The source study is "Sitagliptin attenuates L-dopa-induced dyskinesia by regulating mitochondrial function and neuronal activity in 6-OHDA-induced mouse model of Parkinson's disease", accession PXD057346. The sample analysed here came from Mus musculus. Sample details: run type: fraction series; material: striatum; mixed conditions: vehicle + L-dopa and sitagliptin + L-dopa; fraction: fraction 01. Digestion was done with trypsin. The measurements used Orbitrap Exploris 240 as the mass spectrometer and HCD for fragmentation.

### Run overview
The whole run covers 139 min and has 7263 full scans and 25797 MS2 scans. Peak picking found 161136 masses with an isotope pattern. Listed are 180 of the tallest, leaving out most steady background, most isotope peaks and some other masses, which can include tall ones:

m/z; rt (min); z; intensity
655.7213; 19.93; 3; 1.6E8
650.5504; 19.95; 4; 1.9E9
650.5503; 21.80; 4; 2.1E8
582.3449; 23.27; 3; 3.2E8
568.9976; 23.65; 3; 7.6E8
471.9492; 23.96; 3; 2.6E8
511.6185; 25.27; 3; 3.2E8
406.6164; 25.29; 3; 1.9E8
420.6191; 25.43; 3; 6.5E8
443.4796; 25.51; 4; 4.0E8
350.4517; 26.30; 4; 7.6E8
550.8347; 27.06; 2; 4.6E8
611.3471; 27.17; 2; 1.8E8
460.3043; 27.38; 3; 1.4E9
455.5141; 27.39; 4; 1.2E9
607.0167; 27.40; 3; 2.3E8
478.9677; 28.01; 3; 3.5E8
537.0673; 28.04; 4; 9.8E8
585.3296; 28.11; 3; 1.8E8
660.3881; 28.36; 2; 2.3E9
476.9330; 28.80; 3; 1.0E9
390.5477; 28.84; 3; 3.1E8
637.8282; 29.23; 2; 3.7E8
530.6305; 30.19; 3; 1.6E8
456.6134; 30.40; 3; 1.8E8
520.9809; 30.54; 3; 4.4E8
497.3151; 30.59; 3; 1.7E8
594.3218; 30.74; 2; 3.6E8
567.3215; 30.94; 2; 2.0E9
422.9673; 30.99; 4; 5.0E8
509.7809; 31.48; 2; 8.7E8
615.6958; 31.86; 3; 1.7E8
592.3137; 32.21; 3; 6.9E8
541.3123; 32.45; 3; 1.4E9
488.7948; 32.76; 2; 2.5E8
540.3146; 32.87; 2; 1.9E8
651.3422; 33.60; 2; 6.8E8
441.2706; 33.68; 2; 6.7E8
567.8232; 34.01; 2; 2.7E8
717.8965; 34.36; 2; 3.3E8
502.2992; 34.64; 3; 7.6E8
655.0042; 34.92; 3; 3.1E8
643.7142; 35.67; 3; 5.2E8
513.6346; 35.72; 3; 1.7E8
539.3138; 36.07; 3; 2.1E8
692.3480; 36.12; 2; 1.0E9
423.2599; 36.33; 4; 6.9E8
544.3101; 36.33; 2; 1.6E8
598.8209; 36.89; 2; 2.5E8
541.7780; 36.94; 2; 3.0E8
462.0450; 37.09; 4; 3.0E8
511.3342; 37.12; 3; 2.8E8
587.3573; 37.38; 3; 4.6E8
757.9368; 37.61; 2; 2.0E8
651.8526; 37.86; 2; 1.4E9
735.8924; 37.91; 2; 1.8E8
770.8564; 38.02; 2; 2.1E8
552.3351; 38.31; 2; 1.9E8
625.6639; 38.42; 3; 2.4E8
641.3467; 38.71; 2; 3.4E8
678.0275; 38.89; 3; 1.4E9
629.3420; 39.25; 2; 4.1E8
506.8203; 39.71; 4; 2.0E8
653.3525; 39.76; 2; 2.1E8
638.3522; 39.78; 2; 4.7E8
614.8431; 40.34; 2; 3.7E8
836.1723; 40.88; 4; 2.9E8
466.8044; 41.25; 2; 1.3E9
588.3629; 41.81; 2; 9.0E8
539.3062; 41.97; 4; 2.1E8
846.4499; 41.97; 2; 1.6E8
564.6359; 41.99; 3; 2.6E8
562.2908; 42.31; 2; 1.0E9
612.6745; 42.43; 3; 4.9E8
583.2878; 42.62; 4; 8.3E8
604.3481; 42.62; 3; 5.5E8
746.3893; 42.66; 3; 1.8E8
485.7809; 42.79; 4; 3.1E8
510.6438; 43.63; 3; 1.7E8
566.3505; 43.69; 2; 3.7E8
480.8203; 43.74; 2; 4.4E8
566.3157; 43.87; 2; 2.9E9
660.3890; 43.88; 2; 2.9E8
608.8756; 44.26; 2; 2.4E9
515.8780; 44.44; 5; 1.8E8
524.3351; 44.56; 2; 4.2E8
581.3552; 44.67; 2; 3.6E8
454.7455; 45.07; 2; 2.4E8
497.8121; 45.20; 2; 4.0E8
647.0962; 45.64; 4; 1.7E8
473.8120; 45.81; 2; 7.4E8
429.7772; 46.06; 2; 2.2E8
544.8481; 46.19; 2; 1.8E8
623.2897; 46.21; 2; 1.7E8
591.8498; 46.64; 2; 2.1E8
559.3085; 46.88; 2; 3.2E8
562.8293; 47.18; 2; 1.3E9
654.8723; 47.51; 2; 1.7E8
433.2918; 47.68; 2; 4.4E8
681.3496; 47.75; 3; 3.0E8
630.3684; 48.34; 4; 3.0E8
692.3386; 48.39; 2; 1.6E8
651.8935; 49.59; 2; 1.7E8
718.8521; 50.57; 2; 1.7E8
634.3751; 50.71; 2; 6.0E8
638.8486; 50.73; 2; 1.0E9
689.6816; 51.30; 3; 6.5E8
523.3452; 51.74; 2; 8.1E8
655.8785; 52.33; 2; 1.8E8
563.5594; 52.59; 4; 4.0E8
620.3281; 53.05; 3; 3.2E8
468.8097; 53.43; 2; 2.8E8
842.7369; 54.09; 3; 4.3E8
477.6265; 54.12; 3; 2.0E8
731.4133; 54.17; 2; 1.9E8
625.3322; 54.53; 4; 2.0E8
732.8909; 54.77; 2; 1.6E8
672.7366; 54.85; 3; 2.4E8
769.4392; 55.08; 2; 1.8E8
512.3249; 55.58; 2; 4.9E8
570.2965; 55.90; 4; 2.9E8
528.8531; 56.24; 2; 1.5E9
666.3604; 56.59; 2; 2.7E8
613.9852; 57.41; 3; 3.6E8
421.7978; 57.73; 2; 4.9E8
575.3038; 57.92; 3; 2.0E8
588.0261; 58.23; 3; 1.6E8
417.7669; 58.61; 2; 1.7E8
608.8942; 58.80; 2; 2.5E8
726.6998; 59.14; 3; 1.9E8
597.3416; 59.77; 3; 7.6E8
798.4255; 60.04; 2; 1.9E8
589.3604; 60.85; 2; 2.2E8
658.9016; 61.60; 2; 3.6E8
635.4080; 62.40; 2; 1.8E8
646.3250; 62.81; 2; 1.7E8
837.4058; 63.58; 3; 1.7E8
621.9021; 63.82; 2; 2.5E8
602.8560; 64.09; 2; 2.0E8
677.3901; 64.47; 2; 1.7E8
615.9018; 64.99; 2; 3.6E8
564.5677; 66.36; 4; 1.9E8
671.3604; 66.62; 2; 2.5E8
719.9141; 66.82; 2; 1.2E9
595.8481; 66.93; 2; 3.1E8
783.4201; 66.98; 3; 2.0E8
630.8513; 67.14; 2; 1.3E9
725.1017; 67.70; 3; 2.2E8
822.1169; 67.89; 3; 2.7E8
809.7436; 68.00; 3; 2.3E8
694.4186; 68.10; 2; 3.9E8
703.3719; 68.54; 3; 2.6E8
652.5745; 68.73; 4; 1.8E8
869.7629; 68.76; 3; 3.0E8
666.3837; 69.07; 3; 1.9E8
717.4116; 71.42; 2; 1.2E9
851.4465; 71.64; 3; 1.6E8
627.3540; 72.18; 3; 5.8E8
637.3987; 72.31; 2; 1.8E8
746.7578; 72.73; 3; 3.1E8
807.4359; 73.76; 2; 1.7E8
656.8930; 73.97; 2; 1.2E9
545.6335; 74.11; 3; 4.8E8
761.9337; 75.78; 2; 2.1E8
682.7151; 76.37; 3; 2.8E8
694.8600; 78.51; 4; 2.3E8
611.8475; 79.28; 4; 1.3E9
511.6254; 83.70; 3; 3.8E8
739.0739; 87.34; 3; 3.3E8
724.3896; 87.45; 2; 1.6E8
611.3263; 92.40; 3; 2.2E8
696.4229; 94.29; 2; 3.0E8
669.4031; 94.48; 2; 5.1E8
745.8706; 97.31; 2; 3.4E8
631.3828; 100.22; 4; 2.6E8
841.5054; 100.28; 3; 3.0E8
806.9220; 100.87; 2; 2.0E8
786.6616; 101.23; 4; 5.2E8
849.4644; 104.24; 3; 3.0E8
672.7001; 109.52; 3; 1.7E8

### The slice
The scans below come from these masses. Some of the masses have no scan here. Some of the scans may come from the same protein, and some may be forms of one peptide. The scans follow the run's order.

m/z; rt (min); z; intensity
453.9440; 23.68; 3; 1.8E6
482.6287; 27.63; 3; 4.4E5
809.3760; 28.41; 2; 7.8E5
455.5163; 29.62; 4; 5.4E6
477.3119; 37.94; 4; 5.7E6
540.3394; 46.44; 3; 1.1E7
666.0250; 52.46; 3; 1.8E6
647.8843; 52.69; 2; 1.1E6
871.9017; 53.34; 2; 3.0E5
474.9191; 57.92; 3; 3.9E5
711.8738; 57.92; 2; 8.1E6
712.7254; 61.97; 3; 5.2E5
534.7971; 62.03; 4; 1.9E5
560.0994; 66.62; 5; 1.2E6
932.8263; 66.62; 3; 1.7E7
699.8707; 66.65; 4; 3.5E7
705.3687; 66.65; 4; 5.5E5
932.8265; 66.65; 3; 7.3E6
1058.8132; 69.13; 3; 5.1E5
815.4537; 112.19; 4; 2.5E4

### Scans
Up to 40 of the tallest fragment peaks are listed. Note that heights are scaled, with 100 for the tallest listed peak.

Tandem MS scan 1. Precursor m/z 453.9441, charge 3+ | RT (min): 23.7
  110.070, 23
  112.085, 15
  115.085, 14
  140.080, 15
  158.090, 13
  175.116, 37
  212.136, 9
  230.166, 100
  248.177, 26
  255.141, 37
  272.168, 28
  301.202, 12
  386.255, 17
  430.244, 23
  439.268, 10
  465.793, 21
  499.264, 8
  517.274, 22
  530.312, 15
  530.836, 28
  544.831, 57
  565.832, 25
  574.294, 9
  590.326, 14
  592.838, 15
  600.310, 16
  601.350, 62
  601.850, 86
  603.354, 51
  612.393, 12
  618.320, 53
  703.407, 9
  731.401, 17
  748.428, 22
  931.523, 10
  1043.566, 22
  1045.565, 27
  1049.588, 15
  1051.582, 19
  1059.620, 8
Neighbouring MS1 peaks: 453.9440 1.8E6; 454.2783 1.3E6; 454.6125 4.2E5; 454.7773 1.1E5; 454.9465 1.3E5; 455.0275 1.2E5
Likeliest peptide: (tmt)-AESTIK(tmt)PR (secure, 99%)
Protein: MICOS complex subunit Mic25 (Chchd6, Q91VN4)
Ion assignments:
y1	175.12
y2	272.17
y6²⁺	465.79
y7	1059.62
y7²⁺	530.31
b1	301.20
b2	430.24
b3	517.27
b4	618.32
b5	731.40
b6²⁺	544.83
y1-NH3	158.09
y2-NH3	255.14
y3-NH3	612.39
b3-H2O	499.26
b4-H2O	600.31
a4	590.33
a5	703.41
imm. R-NH3	112.09
tag ion	230.17

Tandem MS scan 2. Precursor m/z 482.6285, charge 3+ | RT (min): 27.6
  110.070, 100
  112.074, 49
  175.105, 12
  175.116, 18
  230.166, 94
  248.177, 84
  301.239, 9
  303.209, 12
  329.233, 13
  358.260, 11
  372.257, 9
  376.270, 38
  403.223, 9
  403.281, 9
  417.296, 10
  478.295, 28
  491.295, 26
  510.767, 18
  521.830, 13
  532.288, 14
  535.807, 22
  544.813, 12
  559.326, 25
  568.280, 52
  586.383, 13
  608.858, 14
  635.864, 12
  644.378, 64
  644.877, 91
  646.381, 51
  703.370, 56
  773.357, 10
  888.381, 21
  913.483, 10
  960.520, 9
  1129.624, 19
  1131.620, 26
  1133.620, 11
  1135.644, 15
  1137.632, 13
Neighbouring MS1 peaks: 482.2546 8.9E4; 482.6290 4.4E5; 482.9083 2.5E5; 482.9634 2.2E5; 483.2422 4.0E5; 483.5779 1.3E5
Likeliest peptide: (tmt)-VGK(tmt)PDDK(tmt) (probable, 95%)
Protein: Chromodomain-helicase-DNA-binding protein 9 (Chd9, Q8BYH8)
Ion assignments:
y1	376.27
y2	491.30
y4	703.37
y6²⁺	559.33
b1	329.23
b3²⁺	372.26
b5²⁺	478.30
b6²⁺	535.81
a1	301.24
a2	358.26
tag ion	230.17

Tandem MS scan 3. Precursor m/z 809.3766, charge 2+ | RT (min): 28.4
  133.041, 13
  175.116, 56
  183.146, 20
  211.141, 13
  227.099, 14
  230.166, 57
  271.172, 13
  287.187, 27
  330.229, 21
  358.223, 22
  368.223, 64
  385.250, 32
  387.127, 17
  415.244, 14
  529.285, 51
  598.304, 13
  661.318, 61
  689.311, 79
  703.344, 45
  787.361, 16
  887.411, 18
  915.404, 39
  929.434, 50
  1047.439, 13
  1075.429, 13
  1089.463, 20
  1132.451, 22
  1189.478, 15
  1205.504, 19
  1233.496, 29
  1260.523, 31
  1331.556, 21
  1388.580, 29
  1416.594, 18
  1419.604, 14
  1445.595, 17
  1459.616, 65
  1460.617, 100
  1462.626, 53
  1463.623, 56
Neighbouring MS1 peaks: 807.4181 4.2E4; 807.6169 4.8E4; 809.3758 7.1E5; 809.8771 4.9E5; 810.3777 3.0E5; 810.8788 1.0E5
Likeliest peptide: (tmt)-GAGNC(cam)PEC(cam)GTPLR (secure, 99%)
Protein: CDK-activating kinase assembly factor MAT1 (Mnat1, P51949)
Ion assignments:
y1	175.12
y3	385.25
y6	703.34
y8	929.43
y9	1089.46
y11	1260.52
y12	1331.56
b1	287.19
b2	358.22
b3	415.24
b4	529.29
b5	689.31
b7	915.40
b8	1075.43
b9	1132.45
b10	1233.50
y2-NH3	271.17
y3-NH3	368.22
a2	330.23
a5	661.32
a7	887.41
a8	1047.44
a10	1205.50
int. PL-CO	183.15
int. PL	211.14
int. PE	227.10
int. C(cam)PE	387.13
imm. C(cam)	133.04
tag ion	230.17

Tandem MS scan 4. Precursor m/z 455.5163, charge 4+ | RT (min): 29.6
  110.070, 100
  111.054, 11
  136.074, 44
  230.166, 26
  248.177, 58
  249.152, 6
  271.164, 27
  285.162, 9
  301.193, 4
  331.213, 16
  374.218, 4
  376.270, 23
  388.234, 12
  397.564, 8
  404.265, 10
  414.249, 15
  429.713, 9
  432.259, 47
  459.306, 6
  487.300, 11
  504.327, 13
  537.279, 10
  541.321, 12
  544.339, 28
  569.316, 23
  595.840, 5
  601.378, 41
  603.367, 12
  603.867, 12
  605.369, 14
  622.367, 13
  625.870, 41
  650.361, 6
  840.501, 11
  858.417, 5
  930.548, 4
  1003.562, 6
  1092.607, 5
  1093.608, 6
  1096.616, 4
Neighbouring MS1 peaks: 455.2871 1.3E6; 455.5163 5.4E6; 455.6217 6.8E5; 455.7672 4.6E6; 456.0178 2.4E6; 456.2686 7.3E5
Likeliest peptide: no reliable match

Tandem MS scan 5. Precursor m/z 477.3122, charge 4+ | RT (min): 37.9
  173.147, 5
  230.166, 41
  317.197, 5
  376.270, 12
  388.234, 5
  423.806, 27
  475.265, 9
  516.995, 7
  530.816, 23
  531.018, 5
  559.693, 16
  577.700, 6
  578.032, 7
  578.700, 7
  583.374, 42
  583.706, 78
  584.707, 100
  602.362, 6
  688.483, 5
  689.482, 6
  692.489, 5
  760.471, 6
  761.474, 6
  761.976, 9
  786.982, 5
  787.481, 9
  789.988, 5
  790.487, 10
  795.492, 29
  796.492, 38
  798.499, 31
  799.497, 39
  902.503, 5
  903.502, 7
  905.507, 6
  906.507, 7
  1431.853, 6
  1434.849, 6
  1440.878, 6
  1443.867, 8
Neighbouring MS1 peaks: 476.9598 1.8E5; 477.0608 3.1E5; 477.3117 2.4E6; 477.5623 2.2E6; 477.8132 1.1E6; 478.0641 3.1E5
Likeliest peptide: (tmt)-SASIK(tmt)DIK(tmt)K(tmt) (probable, 90%)
Protein: DnaJ homolog subfamily B member 11 (Dnajb11, Q99KV1)
Ion assignments:
y1	376.27
y3²⁺	423.81
b1	317.20
b2	388.23
b3	475.27
b6²⁺	530.82
tag ion	230.17

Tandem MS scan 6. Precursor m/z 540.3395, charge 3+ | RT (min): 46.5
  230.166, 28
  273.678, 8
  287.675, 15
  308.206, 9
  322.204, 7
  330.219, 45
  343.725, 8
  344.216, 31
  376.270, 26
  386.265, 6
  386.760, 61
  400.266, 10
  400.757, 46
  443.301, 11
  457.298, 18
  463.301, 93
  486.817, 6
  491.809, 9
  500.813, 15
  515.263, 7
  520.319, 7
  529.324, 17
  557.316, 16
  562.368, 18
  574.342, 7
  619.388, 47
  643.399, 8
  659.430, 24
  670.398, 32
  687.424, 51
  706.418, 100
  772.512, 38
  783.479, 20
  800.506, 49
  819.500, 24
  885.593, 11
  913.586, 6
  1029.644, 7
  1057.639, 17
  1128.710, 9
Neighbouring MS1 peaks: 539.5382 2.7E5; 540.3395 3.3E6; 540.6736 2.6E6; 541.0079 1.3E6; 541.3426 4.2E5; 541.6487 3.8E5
Likeliest peptide: (tmt)-RSTLIISGVSK(tmt) (secure, 99%)
Protein: Phospholipid transfer protein C2CD2L (C2cd2l, Q80X80)
Ion assignments:
y1	376.27
y2	463.30
y3	562.37
y4	619.39
y5	706.42
y6	819.50
b1	386.27
b3	574.34
b3²⁺	287.68
b4	687.42
b4²⁺	344.22
b5	800.51
b5²⁺	400.76
b6	913.59
b6²⁺	457.30
b7²⁺	500.81
b8	1057.64
b8²⁺	529.32
y9-H2O	1128.71
b3-NH3	557.32
b4-NH3	670.40
b5-NH3	783.48
b7-H2O²⁺	491.81
b8-H2O²⁺	520.32
a4	659.43
a5	772.51
a6	885.59
a8	1029.64
tag ion	230.17

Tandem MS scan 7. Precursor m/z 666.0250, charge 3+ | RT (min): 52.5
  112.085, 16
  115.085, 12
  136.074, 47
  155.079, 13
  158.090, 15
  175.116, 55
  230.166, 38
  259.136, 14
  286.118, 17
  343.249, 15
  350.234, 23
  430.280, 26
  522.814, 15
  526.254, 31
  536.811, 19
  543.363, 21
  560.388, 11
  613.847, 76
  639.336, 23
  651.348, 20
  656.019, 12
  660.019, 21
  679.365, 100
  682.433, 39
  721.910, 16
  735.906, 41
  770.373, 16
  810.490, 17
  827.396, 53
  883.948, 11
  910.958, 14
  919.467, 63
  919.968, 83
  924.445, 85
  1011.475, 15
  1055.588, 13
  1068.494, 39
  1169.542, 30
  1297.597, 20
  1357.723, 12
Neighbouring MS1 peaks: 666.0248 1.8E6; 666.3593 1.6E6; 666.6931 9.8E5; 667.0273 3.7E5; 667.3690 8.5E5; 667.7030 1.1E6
Likeliest peptide: (tmt)-LSLRQTGSPGMIYSTR (secure, 99%)
Protein: Voltage-gated potassium channel subunit beta-2 (Kcnab2, P62482)
Ion assignments:
y1	175.12
y4	526.25
y5	639.34
y6	770.37
y7	827.40
y8	924.45
y9	1011.48
y10	1068.49
y11	1169.54
y12	1297.60
b1	343.25
b2	430.28
b3	543.36
b4²⁺	350.23
b8²⁺	536.81
b10²⁺	613.85
b11	1357.72
b11²⁺	679.37
b12²⁺	735.91
y1-NH3	158.09
y2-NH3	259.14
b4-NH3	682.43
b5-NH3	810.49
b8-NH3	1055.59
precursor-H2O³⁺	660.02
int. PG	155.08
int. PGM	286.12
imm. R-NH3	112.09
imm. Y	136.07
tag ion	230.17

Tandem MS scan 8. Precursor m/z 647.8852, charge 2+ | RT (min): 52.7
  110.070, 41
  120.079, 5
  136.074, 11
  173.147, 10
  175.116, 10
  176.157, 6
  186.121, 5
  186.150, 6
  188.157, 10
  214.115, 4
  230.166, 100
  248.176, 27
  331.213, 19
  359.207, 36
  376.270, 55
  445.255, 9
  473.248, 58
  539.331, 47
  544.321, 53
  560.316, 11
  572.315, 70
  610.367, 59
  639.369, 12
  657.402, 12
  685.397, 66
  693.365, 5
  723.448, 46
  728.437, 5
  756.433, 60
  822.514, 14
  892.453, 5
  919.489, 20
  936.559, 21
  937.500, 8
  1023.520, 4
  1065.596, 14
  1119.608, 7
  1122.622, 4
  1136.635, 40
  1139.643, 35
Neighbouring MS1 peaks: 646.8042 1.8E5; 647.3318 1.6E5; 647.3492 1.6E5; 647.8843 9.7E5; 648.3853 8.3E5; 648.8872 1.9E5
Likeliest peptide: (tmt)-ENVLAYK(tmt) (secure, 99%)
Protein: Ubiquitin carboxyl-terminal hydrolase 46 (Usp46, P62069)
Ion assignments:
y1	376.27
y2	539.33
y3	610.37
y4	723.45
y5	822.51
y6	936.56
b1	359.21
b2	473.25
b3	572.32
b4	685.40
b5	756.43
b6	919.49
a1	331.21
a2	445.26
a3	544.32
a4	657.40
a5	728.44
precursor-NH3²⁺	639.37
int. NV-CO	186.12
int. NV	214.12
imm. Y	136.07
tag ion	230.17

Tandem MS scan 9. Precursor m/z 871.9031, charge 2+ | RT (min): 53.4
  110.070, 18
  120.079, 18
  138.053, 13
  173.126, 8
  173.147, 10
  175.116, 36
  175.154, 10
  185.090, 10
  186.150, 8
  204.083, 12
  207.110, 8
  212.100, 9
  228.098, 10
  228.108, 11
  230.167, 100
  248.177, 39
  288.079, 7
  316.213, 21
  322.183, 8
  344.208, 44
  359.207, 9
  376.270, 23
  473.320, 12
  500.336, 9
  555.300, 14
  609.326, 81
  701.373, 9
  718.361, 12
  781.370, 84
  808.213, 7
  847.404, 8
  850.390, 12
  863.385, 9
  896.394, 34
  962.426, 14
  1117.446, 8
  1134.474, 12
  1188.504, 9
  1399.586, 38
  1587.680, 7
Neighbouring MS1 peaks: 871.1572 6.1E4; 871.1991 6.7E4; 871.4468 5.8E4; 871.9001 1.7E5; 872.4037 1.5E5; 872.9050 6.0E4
Likeliest peptide: (tmt)-NPNYEN(deam)GDSLSFR (secure, 99%)
Protein: TBC1 domain family, member 19 (Tbc1d19, Q8VDV7)
Ion assignments:
y1	175.12
y2	322.18
y5	609.33
y7	781.37
y8	896.39
y10	1188.50
y12	1399.59
b1	344.21
b3	555.30
b4	718.36
b5	847.40
b6	962.43
b8	1134.47
b8-NH3	1117.45
a1	316.21
precursor-NH3²⁺	863.39
int. PN	212.10
int. N(deam)GD	288.08
imm. F	120.08
tag ion	230.17

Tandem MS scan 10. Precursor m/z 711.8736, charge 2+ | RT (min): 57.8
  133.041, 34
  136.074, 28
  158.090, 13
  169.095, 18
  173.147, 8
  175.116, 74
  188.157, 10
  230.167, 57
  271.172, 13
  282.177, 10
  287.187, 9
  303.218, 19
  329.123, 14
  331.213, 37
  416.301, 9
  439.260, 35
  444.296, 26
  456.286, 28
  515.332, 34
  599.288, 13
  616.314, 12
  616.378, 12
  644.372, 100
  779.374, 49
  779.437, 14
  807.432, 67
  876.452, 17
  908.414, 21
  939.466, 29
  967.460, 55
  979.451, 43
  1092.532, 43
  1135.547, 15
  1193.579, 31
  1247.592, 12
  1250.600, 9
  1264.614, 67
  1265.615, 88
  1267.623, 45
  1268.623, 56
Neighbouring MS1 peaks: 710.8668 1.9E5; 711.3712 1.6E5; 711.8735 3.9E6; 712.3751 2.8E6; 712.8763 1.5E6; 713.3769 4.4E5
Likeliest peptide: (tmt)-TLAEYC(cam)PALR (secure, 99%)
Protein: F-box/LRR-repeat protein 15 (Fbxl15, Q91W61)
Ion assignments:
y1	175.12
y4	456.29
y5	616.31
y6	779.37
y7	908.41
y8	979.45
y9	1092.53
b1	331.21
b2	444.30
b3	515.33
b4	644.37
b5	807.43
b6	967.46
b8	1135.55
y1-NH3	158.09
y2-NH3	271.17
y4-NH3	439.26
y5-NH3	599.29
a1	303.22
a2	416.30
a4	616.38
a5	779.44
a6	939.47
int. PA	169.10
int. PAL	282.18
int. C(cam)PA	329.12
imm. C(cam)	133.04
imm. Y	136.07
tag ion	230.17

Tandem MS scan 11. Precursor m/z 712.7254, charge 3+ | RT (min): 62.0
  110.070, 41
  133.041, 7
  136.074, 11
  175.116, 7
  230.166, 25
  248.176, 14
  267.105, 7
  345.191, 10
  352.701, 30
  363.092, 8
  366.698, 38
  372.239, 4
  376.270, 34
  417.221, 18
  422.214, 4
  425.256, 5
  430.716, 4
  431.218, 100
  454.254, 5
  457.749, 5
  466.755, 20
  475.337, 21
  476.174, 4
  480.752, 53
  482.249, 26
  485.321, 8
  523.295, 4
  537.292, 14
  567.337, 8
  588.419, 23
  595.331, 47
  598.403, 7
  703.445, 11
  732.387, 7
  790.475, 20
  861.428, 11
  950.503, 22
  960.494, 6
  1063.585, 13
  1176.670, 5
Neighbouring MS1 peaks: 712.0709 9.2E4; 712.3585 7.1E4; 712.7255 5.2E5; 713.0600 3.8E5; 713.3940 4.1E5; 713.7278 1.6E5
Likeliest peptide: (tmt)-DHLHEVLLC(cam)SDLVK(tmt) (secure, 99%)
Protein: MICOS complex subunit Mic25 (Chchd6, Q91VN4)
Ion assignments:
y1	376.27
y2	475.34
y3	588.42
y4	703.45
y5	790.48
y6	950.50
y7	1063.59
y8	1176.67
b1	345.19
b2	482.25
b3	595.33
b4	732.39
b4²⁺	366.70
b5	861.43
b5²⁺	431.22
b6	960.49
b6²⁺	480.75
b7²⁺	537.29
y6-H2O²⁺	466.76
y7-H2O²⁺	523.30
b5-H2O²⁺	422.21
a2	454.25
a3	567.34
int. HE	267.11
int. C(cam)SD	363.09
int. LC(cam)SD	476.17
imm. H	110.07
imm. C(cam)	133.04
tag ion	230.17

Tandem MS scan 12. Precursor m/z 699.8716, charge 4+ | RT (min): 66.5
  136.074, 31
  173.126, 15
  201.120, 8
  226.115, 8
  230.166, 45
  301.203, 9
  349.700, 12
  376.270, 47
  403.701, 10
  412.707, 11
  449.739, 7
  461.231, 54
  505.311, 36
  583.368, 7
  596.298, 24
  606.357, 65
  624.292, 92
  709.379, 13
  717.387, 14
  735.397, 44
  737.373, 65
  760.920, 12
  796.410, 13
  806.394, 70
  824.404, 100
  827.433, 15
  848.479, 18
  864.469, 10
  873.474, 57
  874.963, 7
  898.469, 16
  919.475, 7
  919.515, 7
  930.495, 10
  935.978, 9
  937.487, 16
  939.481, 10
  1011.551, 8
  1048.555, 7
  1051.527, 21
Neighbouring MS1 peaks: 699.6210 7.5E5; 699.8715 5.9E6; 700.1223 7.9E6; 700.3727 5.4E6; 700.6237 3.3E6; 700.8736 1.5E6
Likeliest peptide: (tmt)-AC(cam)YLSINPQK(tmt)DEALETEK(tmt) (secure, 99%)
Protein: Beta-centractin (Actr1b, Q8R5C5)
Ion assignments:
y1	376.27
y2	505.31
y3	606.36
y4	735.40
y5	848.48
y6	919.52
y7	1048.56
y9²⁺	760.92
y11²⁺	873.47
y12²⁺	930.50
b1	301.20
b2	461.23
b3	624.29
b4	737.37
b5	824.40
b6	937.49
b7	1051.53
b11²⁺	874.96
b12²⁺	939.48
y4-H2O	717.39
y11-H2O²⁺	864.47
b5-H2O	806.39
b6-H2O	919.48
a3	596.30
a4	709.38
a5	796.41
int. LS-CO	173.13
int. LS	201.12
int. PQ	226.12
int. PQK(tmt)	583.37
int. PQK(tmt)DE	827.43
int. PQK(tmt)DEA	898.47
imm. Y	136.07
tag ion	230.17

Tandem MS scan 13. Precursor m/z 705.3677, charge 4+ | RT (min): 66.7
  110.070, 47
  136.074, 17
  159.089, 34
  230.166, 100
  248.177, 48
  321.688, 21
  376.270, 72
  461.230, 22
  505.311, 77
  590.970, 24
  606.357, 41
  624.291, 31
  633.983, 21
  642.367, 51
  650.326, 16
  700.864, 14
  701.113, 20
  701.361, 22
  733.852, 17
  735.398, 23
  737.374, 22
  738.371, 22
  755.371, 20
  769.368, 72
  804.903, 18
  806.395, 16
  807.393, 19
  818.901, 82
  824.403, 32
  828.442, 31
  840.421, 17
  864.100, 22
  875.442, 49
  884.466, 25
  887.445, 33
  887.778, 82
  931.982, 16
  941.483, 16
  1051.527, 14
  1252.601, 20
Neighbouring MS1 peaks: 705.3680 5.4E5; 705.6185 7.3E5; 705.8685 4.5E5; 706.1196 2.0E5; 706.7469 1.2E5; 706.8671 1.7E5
Compared with scan 12, the neutral mass is about 21.98 Da heavier. Recurring here: that scan's b3, b4, b5, b7, y1, y2, y3 and y4. Moved by the same mass, divided by the ion's charge: that scan's y11²⁺ to 884.47, y12²⁺ to 941.48.
Likeliest peptide: (tmt)-AC(cam)YLSINPQK(tmt)DEALETEK(tmt) with a sodium ion in place of a proton (+21.982 Da); the site is not settled (probable, 90%)
Protein: Beta-centractin (Actr1b, Q8R5C5)
Ion assignments:
y1	376.27
y2	505.31
y3	606.36
y4	735.40
y11²⁺	884.47
y12²⁺	941.48
b2	461.23
b3	624.29
b4	737.37
b5	824.40
b7	1051.53
b5-H2O	806.40
precursor-H2O⁴⁺	700.86
precursor-NH3⁴⁺	701.11
imm. Y	136.07
tag ion	230.17
precursor-NH3⁴⁺ M+1	701.36

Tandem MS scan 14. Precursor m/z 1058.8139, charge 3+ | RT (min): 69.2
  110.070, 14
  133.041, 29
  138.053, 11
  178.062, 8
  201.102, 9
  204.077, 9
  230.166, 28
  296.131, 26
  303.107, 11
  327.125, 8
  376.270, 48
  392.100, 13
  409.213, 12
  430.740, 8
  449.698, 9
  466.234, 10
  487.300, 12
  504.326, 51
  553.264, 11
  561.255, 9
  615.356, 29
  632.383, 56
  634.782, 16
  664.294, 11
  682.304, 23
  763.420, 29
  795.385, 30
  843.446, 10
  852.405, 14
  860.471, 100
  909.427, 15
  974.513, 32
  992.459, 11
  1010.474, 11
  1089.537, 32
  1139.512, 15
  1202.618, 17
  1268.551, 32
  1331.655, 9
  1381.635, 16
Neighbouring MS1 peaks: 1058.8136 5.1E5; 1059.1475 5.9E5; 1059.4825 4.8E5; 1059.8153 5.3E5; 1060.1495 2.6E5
Likeliest peptide: ASHLGSELGGTEELC(cam)C(cam)AAELDNPMQQK(tmt) (secure, 99%)
Protein: Phospholipid transfer protein C2CD2L (C2cd2l, Q80X80)
Ion assignments:
y1	376.27
y2	504.33
y3	632.38
y4	763.42
y5	860.47
y5²⁺	430.74
y6	974.51
y7	1089.54
y8	1202.62
y9	1331.66
b3	296.13
b4	409.21
b5	466.23
b6	553.26
b7	682.30
b8	795.39
b9	852.41
b10	909.43
b11	1010.47
b12	1139.51
b13	1268.55
b13²⁺	634.78
b14	1381.64
y2-NH3	487.30
y3-NH3	615.36
y5-NH3	843.45
b7-H2O	664.29
b11-H2O	992.46
b12-H2O²⁺	561.26
int. C(cam)AA	303.11
int. DNP	327.13
int. C(cam)C(cam)A	392.10
imm. H	110.07
imm. C(cam)	133.04
tag ion	230.17

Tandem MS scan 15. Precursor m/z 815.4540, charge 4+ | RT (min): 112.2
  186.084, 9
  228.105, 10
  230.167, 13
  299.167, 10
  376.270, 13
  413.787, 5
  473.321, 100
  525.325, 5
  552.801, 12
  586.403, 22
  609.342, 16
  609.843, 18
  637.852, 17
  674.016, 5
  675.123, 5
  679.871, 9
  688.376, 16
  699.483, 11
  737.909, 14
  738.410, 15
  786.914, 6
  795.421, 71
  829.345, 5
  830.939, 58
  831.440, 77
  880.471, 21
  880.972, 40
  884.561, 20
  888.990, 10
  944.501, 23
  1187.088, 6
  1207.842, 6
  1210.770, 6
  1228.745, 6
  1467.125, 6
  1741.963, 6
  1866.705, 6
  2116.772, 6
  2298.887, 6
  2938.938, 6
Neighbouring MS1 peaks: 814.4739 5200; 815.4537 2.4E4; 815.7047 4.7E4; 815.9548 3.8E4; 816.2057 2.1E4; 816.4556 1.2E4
Likeliest peptide: (tmt)-C(cam)K(tmt)EEVLGTVDAVQMLSGVGQLLPK(tmt) (secure, 99%)
Protein: F-BAR domain only protein 1 (Fcho1, Q8K285)
Ion assignments:
y1	376.27
y2	473.32
y3	586.40
y4	699.48
y6	884.56
b5²⁺	552.80
b6²⁺	609.34
b7²⁺	637.85
b8²⁺	688.38
b9²⁺	737.91
b10²⁺	795.42
b11²⁺	830.94
b12²⁺	880.47
b13²⁺	944.50
b10-NH3²⁺	786.91
int. GQ	186.08
int. AVQ	299.17
tag ion	230.17
b6²⁺ M+1	609.84
b9²⁺ M+1	738.41
b11²⁺ M+1	831.44
b12²⁺ M+1	880.97

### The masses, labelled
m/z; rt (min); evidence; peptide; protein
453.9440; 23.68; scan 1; (tmt)-AESTIK(tmt)PR; Chchd6
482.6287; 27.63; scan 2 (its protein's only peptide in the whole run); (tmt)-VGK(tmt)PDDK(tmt); Chd9 (rests on one peptide)
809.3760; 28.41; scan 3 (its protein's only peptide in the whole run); (tmt)-GAGNC(cam)PEC(cam)GTPLR; Mnat1 (rests on one peptide)
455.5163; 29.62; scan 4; unknown; -
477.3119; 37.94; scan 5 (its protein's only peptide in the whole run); (tmt)-SASIK(tmt)DIK(tmt)K(tmt); Dnajb11 (rests on one peptide)
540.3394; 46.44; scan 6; (tmt)-RSTLIISGVSK(tmt); C2cd2l
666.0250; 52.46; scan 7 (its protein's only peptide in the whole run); (tmt)-LSLRQTGSPGMIYSTR; Kcnab2 (rests on one peptide)
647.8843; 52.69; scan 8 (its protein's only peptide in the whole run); (tmt)-ENVLAYK(tmt); Usp46 (rests on one peptide)
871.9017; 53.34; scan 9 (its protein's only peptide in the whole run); (tmt)-NPNYEN(deam)GDSLSFR; Tbc1d19 (rests on one peptide)
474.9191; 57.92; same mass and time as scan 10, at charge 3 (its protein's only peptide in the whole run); (tmt)-TLAEYC(cam)PALR; Fbxl15 (rests on one peptide)
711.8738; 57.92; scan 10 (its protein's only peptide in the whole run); (tmt)-TLAEYC(cam)PALR; Fbxl15 (rests on one peptide)
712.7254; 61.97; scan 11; (tmt)-DHLHEVLLC(cam)SDLVK(tmt); Chchd6
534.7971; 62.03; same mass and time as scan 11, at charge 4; (tmt)-DHLHEVLLC(cam)SDLVK(tmt); Chchd6
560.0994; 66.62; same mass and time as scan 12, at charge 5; (tmt)-AC(cam)YLSINPQK(tmt)DEALETEK(tmt); Actr1b
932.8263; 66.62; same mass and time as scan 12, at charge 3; (tmt)-AC(cam)YLSINPQK(tmt)DEALETEK(tmt); Actr1b
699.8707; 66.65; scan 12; (tmt)-AC(cam)YLSINPQK(tmt)DEALETEK(tmt); Actr1b
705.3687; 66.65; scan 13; (tmt)-AC(cam)YLSINPQK(tmt)DEALETEK(tmt), carrying a sodium ion in place of a proton (+21.982 Da) at an undetermined site; Actr1b
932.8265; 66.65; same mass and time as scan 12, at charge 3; (tmt)-AC(cam)YLSINPQK(tmt)DEALETEK(tmt); Actr1b
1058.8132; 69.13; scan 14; ASHLGSELGGTEELC(cam)C(cam)AAELDNPMQQK(tmt); C2cd2l
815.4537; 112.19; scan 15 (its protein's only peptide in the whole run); (tmt)-C(cam)K(tmt)EEVLGTVDAVQMLSGVGQLLPK(tmt); Fcho1 (rests on one peptide)

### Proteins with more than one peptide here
- Scans 1 and 11: 2 peptides of MICOS complex subunit Mic25 (Chchd6, Q91VN4). These scans cover residues 222-229 and 248-261 of its 273 residues.
- Scans 6 and 14: 2 peptides of Phospholipid transfer protein C2CD2L (C2cd2l, Q80X80). These scans cover residues 295-321 and 531-541 of its 706 residues.